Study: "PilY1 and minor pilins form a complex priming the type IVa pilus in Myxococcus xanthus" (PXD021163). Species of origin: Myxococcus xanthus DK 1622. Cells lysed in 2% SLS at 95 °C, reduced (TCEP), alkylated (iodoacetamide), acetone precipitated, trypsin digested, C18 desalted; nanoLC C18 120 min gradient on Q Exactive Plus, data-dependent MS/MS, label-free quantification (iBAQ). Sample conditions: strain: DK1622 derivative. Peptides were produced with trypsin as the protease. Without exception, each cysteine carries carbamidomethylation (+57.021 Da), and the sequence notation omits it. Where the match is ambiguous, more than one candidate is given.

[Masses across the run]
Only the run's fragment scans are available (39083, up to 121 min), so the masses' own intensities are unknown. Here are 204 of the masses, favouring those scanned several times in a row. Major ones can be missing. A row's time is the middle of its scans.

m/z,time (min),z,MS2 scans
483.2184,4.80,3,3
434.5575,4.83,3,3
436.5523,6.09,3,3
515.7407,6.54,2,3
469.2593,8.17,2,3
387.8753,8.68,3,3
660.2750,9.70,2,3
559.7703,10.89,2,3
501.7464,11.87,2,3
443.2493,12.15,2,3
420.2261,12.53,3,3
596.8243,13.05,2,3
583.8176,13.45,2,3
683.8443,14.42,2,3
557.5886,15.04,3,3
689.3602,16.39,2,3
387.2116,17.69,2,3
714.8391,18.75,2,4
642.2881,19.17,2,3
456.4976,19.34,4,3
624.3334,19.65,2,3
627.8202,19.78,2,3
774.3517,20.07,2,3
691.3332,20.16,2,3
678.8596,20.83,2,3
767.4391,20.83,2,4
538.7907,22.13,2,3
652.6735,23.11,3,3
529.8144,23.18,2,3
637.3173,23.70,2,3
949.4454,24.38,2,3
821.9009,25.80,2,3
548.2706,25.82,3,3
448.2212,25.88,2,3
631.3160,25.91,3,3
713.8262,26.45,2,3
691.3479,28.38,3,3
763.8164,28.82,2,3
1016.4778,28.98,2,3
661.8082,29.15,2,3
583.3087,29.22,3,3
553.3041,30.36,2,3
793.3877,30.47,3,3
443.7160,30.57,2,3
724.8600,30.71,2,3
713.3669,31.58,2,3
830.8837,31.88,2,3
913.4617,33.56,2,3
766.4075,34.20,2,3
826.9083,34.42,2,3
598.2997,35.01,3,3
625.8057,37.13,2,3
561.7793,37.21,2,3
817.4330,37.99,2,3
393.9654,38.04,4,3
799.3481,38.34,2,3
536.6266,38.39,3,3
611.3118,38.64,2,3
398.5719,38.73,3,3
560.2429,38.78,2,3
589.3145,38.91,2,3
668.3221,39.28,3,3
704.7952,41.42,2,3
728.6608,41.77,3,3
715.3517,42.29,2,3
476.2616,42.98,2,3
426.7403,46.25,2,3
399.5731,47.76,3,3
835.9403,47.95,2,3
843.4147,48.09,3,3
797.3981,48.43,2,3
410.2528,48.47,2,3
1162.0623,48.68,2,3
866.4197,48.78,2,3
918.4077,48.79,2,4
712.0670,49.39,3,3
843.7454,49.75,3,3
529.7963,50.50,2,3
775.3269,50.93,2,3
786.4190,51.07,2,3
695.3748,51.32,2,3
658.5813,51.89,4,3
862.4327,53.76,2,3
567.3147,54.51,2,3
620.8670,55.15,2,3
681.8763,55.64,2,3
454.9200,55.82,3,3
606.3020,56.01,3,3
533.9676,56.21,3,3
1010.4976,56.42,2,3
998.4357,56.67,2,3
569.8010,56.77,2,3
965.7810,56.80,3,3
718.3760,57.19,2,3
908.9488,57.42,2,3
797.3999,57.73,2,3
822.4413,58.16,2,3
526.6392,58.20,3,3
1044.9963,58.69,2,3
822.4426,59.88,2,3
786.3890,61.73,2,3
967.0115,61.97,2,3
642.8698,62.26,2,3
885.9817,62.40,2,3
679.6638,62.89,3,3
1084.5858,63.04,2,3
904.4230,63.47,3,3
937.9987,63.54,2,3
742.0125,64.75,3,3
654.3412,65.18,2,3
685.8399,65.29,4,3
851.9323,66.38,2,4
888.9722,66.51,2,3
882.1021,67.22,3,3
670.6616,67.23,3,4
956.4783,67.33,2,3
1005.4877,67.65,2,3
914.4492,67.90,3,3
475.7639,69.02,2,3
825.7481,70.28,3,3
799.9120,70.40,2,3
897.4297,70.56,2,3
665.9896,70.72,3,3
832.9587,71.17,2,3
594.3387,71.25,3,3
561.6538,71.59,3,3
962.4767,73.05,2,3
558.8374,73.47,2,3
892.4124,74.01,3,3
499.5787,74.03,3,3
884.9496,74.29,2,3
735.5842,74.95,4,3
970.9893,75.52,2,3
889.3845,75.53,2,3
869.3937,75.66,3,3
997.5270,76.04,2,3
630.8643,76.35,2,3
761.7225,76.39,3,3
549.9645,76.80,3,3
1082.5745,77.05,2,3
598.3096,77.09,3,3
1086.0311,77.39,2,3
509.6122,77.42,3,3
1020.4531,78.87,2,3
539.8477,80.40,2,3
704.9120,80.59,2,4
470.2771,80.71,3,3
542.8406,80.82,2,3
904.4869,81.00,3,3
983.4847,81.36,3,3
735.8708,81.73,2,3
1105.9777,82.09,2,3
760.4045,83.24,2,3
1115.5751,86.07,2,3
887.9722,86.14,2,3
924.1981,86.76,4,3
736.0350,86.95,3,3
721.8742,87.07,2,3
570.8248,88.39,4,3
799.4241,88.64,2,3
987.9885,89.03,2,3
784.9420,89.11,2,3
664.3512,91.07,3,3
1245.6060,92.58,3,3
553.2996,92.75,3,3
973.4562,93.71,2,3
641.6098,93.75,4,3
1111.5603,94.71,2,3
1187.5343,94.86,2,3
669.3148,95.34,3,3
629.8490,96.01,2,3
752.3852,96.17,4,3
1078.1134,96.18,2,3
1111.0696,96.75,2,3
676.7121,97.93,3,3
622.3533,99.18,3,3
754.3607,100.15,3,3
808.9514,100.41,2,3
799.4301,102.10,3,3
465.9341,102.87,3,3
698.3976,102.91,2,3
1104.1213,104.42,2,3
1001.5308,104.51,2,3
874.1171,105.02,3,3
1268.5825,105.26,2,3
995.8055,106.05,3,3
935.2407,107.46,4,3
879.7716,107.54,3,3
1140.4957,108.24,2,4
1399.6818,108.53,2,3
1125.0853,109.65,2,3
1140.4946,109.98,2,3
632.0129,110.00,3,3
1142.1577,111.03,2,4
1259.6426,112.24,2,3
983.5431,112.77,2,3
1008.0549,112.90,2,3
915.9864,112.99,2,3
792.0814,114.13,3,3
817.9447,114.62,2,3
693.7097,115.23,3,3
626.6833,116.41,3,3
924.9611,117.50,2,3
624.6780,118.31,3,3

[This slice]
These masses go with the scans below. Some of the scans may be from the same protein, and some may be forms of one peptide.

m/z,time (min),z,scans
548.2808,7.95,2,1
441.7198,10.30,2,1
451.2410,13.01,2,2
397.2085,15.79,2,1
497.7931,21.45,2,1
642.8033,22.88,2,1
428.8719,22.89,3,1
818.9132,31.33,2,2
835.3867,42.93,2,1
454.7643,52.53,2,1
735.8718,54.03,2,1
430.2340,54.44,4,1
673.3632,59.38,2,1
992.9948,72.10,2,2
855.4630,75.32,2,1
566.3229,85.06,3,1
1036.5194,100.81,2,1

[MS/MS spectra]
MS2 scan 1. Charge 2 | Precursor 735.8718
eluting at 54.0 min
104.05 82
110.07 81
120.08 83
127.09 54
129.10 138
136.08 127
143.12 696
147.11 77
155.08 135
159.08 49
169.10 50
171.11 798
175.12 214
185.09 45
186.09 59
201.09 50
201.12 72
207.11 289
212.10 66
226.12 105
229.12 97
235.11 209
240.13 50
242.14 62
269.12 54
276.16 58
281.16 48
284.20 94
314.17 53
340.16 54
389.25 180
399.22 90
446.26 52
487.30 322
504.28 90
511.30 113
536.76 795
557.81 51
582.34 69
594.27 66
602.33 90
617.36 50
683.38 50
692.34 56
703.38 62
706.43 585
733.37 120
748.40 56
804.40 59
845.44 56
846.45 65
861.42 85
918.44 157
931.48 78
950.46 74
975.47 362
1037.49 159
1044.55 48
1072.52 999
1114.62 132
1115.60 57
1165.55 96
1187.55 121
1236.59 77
Peptide candidates:
1) AVLDPGGGAMDGLAAR | confident
Source protein: Formiminoglutamate deiminase (hutF, Q1DDK2)
Fragment matches: immonium M (104.05); int PG-CO (127.09); a2 (143.12); int PG (155.08); b2 (171.11); y1 (175.12); int GGA (186.09); int LD-CO (201.12); int PGG (212.10); int LD (229.12); int PGGG (269.12); b3 (284.20); int PGGGA (340.16); b4 (399.22); y5 (487.30); y12²⁺ (536.76); y13²⁺ (594.27); y6 (602.33); y7 (733.37); y8 (804.40); y9 (861.42); y10 (918.44); y11 (975.47); y12 (1072.52); y13 (1187.55)

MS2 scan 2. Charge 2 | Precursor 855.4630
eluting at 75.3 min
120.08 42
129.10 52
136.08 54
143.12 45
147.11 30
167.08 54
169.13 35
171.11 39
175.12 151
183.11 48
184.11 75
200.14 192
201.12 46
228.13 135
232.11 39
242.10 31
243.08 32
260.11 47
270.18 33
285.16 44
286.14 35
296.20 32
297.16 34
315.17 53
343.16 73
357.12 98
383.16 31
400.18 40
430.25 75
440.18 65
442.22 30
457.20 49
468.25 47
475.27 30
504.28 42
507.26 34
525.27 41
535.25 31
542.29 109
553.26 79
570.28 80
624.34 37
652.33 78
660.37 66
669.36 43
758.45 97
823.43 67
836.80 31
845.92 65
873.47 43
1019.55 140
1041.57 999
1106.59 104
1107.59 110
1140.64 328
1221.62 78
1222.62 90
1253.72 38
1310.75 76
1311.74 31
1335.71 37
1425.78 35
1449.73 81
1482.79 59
Peptide candidates:
1) NLGDGIVPADALVTAGAR | confident
Source protein: Formiminoglutamate deiminase (hutF, Q1DDK2)
Fragment matches: int LG-CO (143.12); int LG (171.11); y1 (175.12); int VT-H2O (183.11); a2 (200.14); int VT (201.12); b2 (228.13); int GIV (270.18); b3 (285.16); int LGD (286.14); int LGDG (343.16); b4-NH3 (383.16); b4 (400.18); b5-NH3 (440.18); b5 (457.20); int PADAL (468.25); y5 (475.27); a6 (542.29); b6-NH3 (553.26); b6 (570.28); b7-NH3 (652.33); b7 (669.36); y8 (758.45); y9 (873.47); y11 (1041.57); y12 (1140.64); y13 (1253.72); y14 (1310.75); y15 (1425.78); y16 (1482.79)
Probably co-isolated: QMNLDSPVYGVLTDR [z=2] - b2 (260.11); y4 (504.28); y6 (660.37); y7 (823.43); y9 (1019.55); y10 (1106.59); y11 (1221.62)

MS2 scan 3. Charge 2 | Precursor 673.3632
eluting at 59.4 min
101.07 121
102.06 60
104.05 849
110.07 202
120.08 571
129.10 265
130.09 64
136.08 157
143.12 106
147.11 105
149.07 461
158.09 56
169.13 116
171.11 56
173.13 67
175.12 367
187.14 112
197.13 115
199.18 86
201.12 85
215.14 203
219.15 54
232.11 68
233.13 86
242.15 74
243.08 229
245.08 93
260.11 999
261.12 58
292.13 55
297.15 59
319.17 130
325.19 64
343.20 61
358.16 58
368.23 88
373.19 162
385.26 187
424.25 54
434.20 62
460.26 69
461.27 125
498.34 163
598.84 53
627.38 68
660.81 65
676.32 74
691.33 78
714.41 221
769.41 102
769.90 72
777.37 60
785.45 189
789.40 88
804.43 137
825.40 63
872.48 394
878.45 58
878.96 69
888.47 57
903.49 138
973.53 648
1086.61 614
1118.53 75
Peptide candidates:
1) MQLTSASELPLR | confident
Source protein: Acetyltransferase, GNAT family (MXAN_2615, Q1D939)
Fragment matches: immonium Q (101.07); immonium E (102.06); immonium M (104.05); y1-NH3 (158.09); y1 (175.12); int LT-CO (187.14); int LT-H2O (197.13); int LT (215.14); a2 (232.11); int QL (242.15); b2-NH3 (243.08); b2 (260.11); int QLT-H2O (325.19); int QLT (343.20); y3-NH3 (368.23); b3 (373.19); y3 (385.26); y4 (498.34); y11-H2O²⁺ (598.84); y5 (627.38); y6 (714.41); y7 (785.45); y8 (872.48); y9 (973.53); y10 (1086.61)

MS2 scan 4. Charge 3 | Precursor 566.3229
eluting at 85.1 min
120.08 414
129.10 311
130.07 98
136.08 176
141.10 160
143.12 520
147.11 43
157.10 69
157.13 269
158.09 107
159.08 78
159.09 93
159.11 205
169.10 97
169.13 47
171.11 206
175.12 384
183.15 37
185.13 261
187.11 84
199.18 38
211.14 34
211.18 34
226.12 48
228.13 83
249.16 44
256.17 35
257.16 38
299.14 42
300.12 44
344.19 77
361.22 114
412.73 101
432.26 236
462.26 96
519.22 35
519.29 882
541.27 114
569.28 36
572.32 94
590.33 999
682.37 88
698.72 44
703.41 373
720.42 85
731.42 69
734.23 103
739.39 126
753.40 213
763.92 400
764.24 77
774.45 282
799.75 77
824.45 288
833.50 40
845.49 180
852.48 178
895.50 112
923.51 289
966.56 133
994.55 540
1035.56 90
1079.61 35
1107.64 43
Peptide candidates:
1) AVPREWLAALASASVR | confident
Source protein: Formiminoglutamate deiminase (hutF, Q1DDK2)
Fragment matches: a2 (143.12); int LA-CO (157.13); y1-NH3 (158.09); int AS (159.08); immonium W (159.09); int SV-CO (159.11); int SV-H2O (169.10); b2 (171.11); y1 (175.12); int LA (185.13); int SV (187.11); int LAA (256.17); y2-NH3 (257.16); y3-NH3 (344.19); y3 (361.22); y4 (432.26); b8²⁺ (462.26); y5 (519.29); int PREW (569.28); y6-H2O (572.32); y6 (590.33); int PREWL (682.37); y7 (703.41); b6 (739.39); b15-NH3²⁺ (753.40); y14²⁺ (763.92); y8 (774.45); y9 (845.49); b7 (852.48); b8 (923.51); a9 (966.56); b9 (994.55); b10 (1107.64)

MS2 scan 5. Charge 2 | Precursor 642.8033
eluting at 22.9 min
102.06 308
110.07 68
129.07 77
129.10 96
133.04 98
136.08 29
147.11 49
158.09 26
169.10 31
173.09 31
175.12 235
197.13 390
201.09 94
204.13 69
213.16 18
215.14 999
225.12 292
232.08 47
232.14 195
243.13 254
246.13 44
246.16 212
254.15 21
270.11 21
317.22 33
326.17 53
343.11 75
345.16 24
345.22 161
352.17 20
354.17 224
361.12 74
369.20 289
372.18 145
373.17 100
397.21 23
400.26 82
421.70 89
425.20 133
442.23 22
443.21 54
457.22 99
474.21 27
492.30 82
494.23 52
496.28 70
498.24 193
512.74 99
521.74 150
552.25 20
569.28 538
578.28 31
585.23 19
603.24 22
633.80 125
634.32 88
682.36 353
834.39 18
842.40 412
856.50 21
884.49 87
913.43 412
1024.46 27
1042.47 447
Peptide candidates:
1) EIEACLAEHGR | confident
Source protein: Formiminoglutamate deiminase (hutF, Q1DDK2)
Fragment matches: a1 (102.06); immonium H (110.07); immonium C(cam) (133.04); y1-NH3 (158.09); int EA-CO (173.09); y1 (175.12); int EA (201.09); a2 (215.14); b2-H2O (225.12); int AC (232.08); y2 (232.14); b2 (243.13); int EAC-H2O (343.11); int ACL (345.16); y3-NH3 (352.17); b3-H2O (354.17); int EAC (361.12); y3 (369.20); b3 (372.18); y7²⁺ (421.70); b4-H2O (425.20); b4 (443.21); y8²⁺ (457.22); y4 (498.24); y9-H2O²⁺ (512.74); y9²⁺ (521.74); y5-NH3 (552.25); y5 (569.28); y10²⁺ (578.28); b5 (603.24); parent-H2O²⁺ (633.80); y6 (682.36); y7 (842.40); y8 (913.43); y9-H2O (1024.46); y9 (1042.47)

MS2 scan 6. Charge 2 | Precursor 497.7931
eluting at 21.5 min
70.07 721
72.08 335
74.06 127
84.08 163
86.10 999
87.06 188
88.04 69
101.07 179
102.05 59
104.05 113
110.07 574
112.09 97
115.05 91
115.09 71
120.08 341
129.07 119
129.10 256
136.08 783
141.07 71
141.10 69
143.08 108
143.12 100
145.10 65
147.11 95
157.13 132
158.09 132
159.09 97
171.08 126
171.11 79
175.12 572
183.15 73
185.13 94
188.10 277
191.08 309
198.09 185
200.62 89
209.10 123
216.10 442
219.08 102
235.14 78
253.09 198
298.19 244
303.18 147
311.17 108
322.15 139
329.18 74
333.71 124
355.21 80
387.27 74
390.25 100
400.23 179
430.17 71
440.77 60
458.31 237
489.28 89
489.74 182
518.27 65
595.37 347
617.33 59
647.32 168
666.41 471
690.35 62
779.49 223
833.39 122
Peptide candidates:
1) NTLAHAVIR | confident
Source protein: Formiminoglutamate deiminase (hutF, Q1DDK2)
Fragment matches: immonium V (72.08); immonium T (74.06); immonium L/I (86.10); a1 (87.06); immonium H (110.07); immonium R-NH3 (112.09); int AV-CO (143.12); int LA-CO (157.13); y1-NH3 (158.09); int AV (171.11); y1 (175.12); int LA (185.13); a2 (188.10); b2-H2O (198.09); int AH (209.10); b2 (216.10); y5²⁺ (298.19); b3-H2O (311.17); b3 (329.18); y6²⁺ (333.71); y3 (387.27); y7²⁺ (390.25); y8²⁺ (440.77); y4 (458.31); parent-NH3²⁺ (489.28); y5 (595.37); y6 (666.41); y7 (779.49)
Probably co-isolated: YWEYHAK [z=2] - y1 (147.11); y3 (355.21); y4 (518.27); y5 (647.32); y6 (833.39)

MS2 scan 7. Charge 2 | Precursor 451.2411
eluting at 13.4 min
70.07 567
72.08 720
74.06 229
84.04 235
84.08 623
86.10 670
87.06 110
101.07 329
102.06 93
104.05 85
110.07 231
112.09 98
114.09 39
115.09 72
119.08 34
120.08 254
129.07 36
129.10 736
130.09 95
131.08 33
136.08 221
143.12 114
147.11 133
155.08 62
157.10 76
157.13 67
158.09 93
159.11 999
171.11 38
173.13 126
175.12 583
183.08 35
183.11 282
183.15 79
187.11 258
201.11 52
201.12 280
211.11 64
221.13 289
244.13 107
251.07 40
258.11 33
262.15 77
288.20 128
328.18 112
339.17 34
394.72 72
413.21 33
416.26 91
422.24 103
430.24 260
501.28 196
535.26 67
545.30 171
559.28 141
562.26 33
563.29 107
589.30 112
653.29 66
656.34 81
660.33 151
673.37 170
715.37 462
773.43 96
Peptide candidates:
1) SVGVEPSAR | probable
Source protein: Acetyltransferase, GNAT family (MXAN_2615, Q1D939)
Fragment matches: immonium P (70.07); immonium V (72.08); immonium E-H2O (84.04); immonium E (102.06); immonium R-NH3 (112.09); y1-NH3 (158.09); a2 (159.11); y1 (175.12); b2 (187.11); b3 (244.13); y4-NH3 (413.21); y4 (430.24); y5 (559.28); y7 (715.37)

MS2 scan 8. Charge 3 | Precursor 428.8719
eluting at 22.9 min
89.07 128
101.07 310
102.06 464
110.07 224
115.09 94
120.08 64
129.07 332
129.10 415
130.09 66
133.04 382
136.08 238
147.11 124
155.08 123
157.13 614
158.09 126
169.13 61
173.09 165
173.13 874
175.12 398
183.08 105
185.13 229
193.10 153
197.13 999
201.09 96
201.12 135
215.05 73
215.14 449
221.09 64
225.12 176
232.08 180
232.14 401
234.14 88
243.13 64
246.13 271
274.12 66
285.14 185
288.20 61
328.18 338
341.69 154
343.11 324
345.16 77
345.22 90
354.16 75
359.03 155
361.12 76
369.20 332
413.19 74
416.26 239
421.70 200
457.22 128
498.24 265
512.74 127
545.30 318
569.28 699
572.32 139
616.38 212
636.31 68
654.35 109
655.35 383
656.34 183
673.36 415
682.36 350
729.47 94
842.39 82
Same neutral mass as scan 5, in a different charge state and at about the same time. Recurring here: that scan's y2, y3, y4, y5, y6, y7, y7²⁺ and y8²⁺.
Peptide candidates:
1) EIEACLAEHGR | confident
Source protein: Formiminoglutamate deiminase (hutF, Q1DDK2)
Fragment matches: a1 (102.06); immonium H (110.07); immonium C(cam) (133.04); y1-NH3 (158.09); y1 (175.12); a2 (215.14); b2-H2O (225.12); y2 (232.14); b2 (243.13); y5²⁺ (285.14); y6²⁺ (341.69); int EAC-H2O (343.11); int ACL (345.16); b3-H2O (354.16); int EAC (361.12); y3 (369.20); y7-NH3²⁺ (413.19); y7²⁺ (421.70); y8²⁺ (457.22); y4 (498.24); y9-H2O²⁺ (512.74); y5 (569.28); y6 (682.36); y7 (842.39)

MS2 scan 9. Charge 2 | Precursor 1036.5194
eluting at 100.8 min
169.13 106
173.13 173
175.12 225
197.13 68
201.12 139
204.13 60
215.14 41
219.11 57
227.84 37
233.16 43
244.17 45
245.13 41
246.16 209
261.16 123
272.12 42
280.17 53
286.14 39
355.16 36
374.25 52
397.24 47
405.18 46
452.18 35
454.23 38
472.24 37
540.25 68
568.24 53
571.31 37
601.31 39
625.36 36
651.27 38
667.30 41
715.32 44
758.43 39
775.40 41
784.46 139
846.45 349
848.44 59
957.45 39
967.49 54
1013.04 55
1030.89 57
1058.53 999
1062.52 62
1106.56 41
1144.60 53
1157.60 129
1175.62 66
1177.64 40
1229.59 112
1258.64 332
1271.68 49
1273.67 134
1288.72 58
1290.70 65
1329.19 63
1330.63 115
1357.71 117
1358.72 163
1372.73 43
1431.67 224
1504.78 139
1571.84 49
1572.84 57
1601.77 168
Peptide candidates:
1) AFEGYFVTVPDAPGLFDAR | probable
Source protein: Acetyltransferase, GNAT family (MXAN_2615, Q1D939)
Fragment matches: int VP-CO (169.13); int VT-CO (173.13); y1 (175.12); int VP (197.13); int VT (201.12); b2 (219.11); int LF-CO (233.16); y2 (246.16); int LF (261.16); int VTVP (397.24); b4 (405.18); y9-H2O²⁺ (472.24); a5 (540.25); b5 (568.24); b6 (715.32); y8 (846.45); y10 (1058.53); y11 (1157.60); y12 (1258.64); y13 (1357.71); y13 M+1 (1358.72); y14 (1504.78)

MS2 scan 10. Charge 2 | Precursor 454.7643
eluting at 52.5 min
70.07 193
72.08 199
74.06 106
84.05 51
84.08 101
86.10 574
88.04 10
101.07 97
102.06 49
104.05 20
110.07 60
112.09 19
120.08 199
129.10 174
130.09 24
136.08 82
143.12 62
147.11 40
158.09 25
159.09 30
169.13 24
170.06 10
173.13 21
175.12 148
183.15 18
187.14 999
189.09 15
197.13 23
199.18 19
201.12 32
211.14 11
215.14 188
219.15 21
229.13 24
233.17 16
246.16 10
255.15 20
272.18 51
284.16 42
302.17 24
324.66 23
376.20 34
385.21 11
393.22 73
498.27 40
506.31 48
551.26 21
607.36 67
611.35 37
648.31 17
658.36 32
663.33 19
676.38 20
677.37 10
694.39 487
Peptide candidates:
1) TLSTLFAR | confident
Source protein: Acetyltransferase, GNAT family (MXAN_2615, Q1D939)
Fragment matches: a1 (74.06); immonium L/I (86.10); immonium R-NH3 (112.09); immonium F (120.08); y1-NH3 (158.09); int LS-CO (173.13); y1 (175.12); a2 (187.14); int ST (189.09); b2-H2O (197.13); int LS (201.12); b2 (215.14); y2-NH3 (229.13); y2 (246.16); b3-H2O (284.16); b3 (302.17); y3-NH3 (376.20); y3 (393.22); y4 (506.31); y5 (607.36); y6-H2O (676.38); y6 (694.39)

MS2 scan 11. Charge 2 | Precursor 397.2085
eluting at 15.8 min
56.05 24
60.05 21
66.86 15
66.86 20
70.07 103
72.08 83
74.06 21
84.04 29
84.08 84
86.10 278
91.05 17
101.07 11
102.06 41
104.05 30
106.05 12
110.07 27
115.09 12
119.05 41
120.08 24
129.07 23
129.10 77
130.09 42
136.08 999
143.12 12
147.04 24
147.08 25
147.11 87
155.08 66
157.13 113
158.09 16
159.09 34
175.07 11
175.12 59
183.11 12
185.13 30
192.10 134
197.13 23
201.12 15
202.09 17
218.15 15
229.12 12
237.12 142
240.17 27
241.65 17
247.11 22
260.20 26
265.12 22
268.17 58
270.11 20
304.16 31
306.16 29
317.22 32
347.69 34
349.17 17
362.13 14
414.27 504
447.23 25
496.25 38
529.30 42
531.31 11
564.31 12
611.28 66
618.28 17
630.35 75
Peptide candidates:
1) YTDPGIK | confident
Source protein: Outer membrane protein beta-barrel domain-containing protein (MXAN_5716, Q1D0G9)
Fragment matches: immonium P (70.07); immonium T (74.06); immonium K-NH3 (84.08); immonium L/I (86.10); y1-H2O (129.10); y1-NH3 (130.09); immonium Y (136.08); y1 (147.11); int PG (155.08); a2 (237.12); b2-H2O (247.11); y2 (260.20); b2 (265.12); int PGI (268.17); int DPG (270.11); y3 (317.22); b3-H2O (362.13); y4 (414.27); y5 (529.30); y6 (630.35)

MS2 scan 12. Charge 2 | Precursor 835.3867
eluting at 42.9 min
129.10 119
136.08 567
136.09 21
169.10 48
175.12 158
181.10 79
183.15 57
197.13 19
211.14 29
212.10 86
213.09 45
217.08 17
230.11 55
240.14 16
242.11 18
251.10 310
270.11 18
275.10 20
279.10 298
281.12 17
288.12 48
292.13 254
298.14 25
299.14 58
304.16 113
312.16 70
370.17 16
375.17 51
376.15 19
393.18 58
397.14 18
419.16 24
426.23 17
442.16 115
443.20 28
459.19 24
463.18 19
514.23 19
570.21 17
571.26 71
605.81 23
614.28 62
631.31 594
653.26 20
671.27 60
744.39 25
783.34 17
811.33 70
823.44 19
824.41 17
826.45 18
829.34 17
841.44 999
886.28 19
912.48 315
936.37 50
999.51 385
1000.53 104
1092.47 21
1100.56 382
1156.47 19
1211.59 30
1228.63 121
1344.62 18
Peptide candidates:
1) DYYQTSAPIPTEER | confident
Source protein: Proton/peptide symporter family protein (MXAN_2608, Q1D946)
Fragment matches: immonium Y (136.08); int AP (169.10); y1 (175.12); int PI-CO (183.15); int PI (211.14); int QT-H2O (212.10); int QT (230.11); a2 (251.10); b2 (279.10); int YQ (292.13); y2 (304.16); int YQT-H2O (375.17); int YQT (393.18); b3 (442.16); b4 (570.21); y11-H2O²⁺ (605.81); y5-NH3 (614.28); y5 (631.31); b5-H2O (653.26); b5 (671.27); y6 (744.39); b7-H2O (811.33); y7-NH3 (824.41); b7 (829.34); y7 (841.44); y8 (912.48); y9 (999.51); y10 (1100.56); y11-NH3 (1211.59); y11 (1228.63)

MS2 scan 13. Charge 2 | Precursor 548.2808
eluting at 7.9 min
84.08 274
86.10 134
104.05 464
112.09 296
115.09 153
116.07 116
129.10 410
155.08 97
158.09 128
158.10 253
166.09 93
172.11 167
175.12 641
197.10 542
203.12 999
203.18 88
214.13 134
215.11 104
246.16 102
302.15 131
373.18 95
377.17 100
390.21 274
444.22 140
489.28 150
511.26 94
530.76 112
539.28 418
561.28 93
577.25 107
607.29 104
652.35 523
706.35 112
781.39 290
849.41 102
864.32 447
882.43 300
Peptide candidates:
1) GRTEYVASGR | confident
Source protein: Formiminoglutamate deiminase (hutF, Q1DDK2)
Fragment matches: immonium R-NH3 (112.09); y1-NH3 (158.09); y1 (175.12); b2-NH3 (197.10); b2 (214.13); y2-NH3 (215.11); y3-NH3 (302.15); y4-NH3 (373.18); y4 (390.21); b4 (444.22); y5 (489.28); y9-NH3²⁺ (511.26); parent-H2O²⁺ (539.28); b5 (607.29); y6 (652.35); b6 (706.35); y7 (781.39); y8 (882.43)

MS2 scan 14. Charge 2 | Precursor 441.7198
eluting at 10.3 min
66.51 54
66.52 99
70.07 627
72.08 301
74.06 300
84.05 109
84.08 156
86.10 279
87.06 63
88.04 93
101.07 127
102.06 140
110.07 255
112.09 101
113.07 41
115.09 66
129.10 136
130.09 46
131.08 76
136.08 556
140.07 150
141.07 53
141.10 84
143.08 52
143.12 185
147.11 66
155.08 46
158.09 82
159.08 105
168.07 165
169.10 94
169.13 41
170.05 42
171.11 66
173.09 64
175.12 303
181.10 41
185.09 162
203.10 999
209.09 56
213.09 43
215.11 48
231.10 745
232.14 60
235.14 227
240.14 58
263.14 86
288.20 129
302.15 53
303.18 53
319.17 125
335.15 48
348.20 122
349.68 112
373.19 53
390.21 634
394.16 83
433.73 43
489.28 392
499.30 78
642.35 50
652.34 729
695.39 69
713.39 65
Compared with scan 13, the neutral mass is about 213.12 Da lighter. The peaks in common include scan 13's y1, y4, y5 and y6. Moved by the same mass: scan 13's b4 to 231.10 (b2 here), b5 to 394.16 (b3 here).
Peptide candidates:
1) TEYVASGR | confident
Source protein: Formiminoglutamate deiminase (hutF, Q1DDK2)
Fragment matches: immonium V (72.08); a1 (74.06); immonium E-H2O (84.05); immonium E (102.06); immonium R-NH3 (112.09); int AS-CO (131.08); immonium Y (136.08); int AS-H2O (141.07); int VA-CO (143.12); y1-NH3 (158.09); int AS (159.08); int VA (171.11); y1 (175.12); a2 (203.10); b2-H2O (213.09); y2-NH3 (215.11); b2 (231.10); y2 (232.14); int YV-CO (235.14); int YV (263.14); y3-NH3 (302.15); y3 (319.17); y4-NH3 (373.19); y4 (390.21); b3 (394.16); y5 (489.28); y6 (652.34)

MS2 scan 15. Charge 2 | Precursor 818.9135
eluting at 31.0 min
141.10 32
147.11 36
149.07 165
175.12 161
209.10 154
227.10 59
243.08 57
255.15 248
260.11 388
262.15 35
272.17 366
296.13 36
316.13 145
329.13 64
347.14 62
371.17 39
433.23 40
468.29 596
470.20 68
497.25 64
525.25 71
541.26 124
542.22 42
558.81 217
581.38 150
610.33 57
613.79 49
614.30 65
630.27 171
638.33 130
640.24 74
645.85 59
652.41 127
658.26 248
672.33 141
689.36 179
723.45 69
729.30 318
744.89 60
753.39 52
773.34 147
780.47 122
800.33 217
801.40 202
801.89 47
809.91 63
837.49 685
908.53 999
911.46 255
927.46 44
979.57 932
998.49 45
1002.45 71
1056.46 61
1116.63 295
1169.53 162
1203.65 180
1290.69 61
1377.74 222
Peptide candidates:
1) MQSSSHAAGGAALPVPR | confident
Source protein: Cytochrome c oxidase, subunit III (coxC, Q1CZF0)
Fragment matches: y1 (175.12); int HA (209.10); b2-NH3 (243.08); y2-NH3 (255.15); b2 (260.11); y2 (272.17); int SHA (296.13); b3-H2O (329.13); b3 (347.14); y4 (468.29); y12²⁺ (558.81); y5 (581.38); a6 (630.27); b6-H2O (640.24); y14²⁺ (645.85); y6 (652.41); b6 (658.26); y15²⁺ (689.36); y7 (723.45); b7 (729.30); y16-NH3²⁺ (744.89); y16²⁺ (753.39); y8 (780.47); b8 (800.33); parent-H2O²⁺ (809.91); y9 (837.49); y10 (908.53); y11 (979.57); b12 (1056.46); y12 (1116.63); b13 (1169.53); y13 (1203.65); y14 (1290.69); y15 (1377.74)

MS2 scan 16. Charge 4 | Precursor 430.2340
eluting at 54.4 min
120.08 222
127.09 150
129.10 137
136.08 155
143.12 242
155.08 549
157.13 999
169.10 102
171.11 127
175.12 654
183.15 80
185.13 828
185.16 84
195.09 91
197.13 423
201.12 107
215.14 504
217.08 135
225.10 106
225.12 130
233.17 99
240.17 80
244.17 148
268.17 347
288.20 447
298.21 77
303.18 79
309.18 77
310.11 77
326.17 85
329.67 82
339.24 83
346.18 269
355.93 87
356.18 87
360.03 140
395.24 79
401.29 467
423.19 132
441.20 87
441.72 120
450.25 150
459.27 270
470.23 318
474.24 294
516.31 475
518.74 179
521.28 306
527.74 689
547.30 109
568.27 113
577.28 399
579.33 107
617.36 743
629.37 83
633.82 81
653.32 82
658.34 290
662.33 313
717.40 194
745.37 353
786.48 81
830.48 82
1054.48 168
Peptide candidates:
1) ALLPGLVN(deam)GHSHAFQR | confident
Source protein: Formiminoglutamate deiminase (hutF, Q1DDK2)
Fragment matches: immonium F (120.08); int PG-CO (127.09); int GL-CO (143.12); int PG (155.08); a2 (157.13); int GL (171.11); y1 (175.12); b2 (185.13); int GH (195.09); int HS (225.10); int LPG (268.17); b3 (298.21); y2 (303.18); int N(deam)GH (310.11); y5²⁺ (329.67); y13⁴⁺ (355.93); y13⁴⁺ M+1 (356.18); y7²⁺ (441.72); y3 (450.25); y8²⁺ (470.23); y13³⁺ (474.24); y9-H2O²⁺ (518.74); y4 (521.28); y9²⁺ (527.74); y10-H2O²⁺ (568.27); y10²⁺ (577.28); y11²⁺ (633.82); y12-H2O²⁺ (653.32); y5 (658.34); y12²⁺ (662.33); y6 (745.37); y9 (1054.48)

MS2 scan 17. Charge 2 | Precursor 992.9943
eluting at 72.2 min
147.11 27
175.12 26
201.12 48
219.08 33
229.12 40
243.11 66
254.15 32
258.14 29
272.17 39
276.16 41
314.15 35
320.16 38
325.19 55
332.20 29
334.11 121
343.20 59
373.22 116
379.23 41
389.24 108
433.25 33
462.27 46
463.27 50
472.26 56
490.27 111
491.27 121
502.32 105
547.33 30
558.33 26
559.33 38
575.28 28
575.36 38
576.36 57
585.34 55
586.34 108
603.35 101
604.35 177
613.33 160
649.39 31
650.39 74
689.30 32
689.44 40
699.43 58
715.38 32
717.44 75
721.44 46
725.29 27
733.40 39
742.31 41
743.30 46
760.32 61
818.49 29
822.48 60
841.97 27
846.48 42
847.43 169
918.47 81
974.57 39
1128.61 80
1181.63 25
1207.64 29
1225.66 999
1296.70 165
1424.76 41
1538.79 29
Peptide candidates:
1) SMDLNQAPPLAPYVDTPR | confident
Source protein: Phosphate-specific transport system accessory protein PhoU (phoU, Q1D319)
Fragment matches: y1 (175.12); int DL-CO (201.12); b2 (219.08); int DL (229.12); int NQ (243.11); int NQA (314.15); b3 (334.11); y3 (373.22); int APPL (379.23); y11²⁺ (613.33); b6 (689.30); b7-NH3 (743.30); y7 (847.43); y8 (918.47); y10 (1128.61); y11-H2O (1207.64); y11 (1225.66); y12 (1296.70); y13 (1424.76); y14 (1538.79)

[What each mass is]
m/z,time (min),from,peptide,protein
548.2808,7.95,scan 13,GRTEYVASGR,hutF
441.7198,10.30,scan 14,TEYVASGR,hutF
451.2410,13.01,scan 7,SVGVEPSAR,"Acetyltransferase, GNAT family (Q1D939)"
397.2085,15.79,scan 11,YTDPGIK,Outer membrane protein beta-barrel domain-containing protein (Q1D0G9)
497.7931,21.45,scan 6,NTLAHAVIR,hutF
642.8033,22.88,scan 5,EIEACLAEHGR,hutF
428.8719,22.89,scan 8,EIEACLAEHGR,hutF
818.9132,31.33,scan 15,MQSSSHAAGGAALPVPR,coxC
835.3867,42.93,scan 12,DYYQTSAPIPTEER,Proton/peptide symporter family protein (Q1D946)
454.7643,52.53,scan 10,TLSTLFAR,"Acetyltransferase, GNAT family (Q1D939)"
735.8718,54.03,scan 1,AVLDPGGGAMDGLAAR,hutF
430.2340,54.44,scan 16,ALLPGLVN(deam)GHSHAFQR,hutF
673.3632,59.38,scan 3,MQLTSASELPLR,"Acetyltransferase, GNAT family (Q1D939)"
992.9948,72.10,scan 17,SMDLNQAPPLAPYVDTPR,phoU
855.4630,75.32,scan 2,NLGDGIVPADALVTAGAR,hutF
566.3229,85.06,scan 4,AVPREWLAALASASVR,hutF
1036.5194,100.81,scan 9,AFEGYFVTVPDAPGLFDAR,"Acetyltransferase, GNAT family (Q1D939)"

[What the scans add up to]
- Scans 1, 2, 4, 5, 6, 8, 13, 14 and 16: 8 peptides of Formiminoglutamate deiminase (hutF, Q1DDK2). These scans cover residues 51-66, 70-79, 141-149, 217-232, 246-256, 304-321 and 353-368 of its 462 residues.
- Scans 3, 7, 9 and 10: 4 peptides of Acetyltransferase, GNAT family (MXAN_2615, Q1D939). These scans cover residues 1-39 and 206-214 of its 273 residues.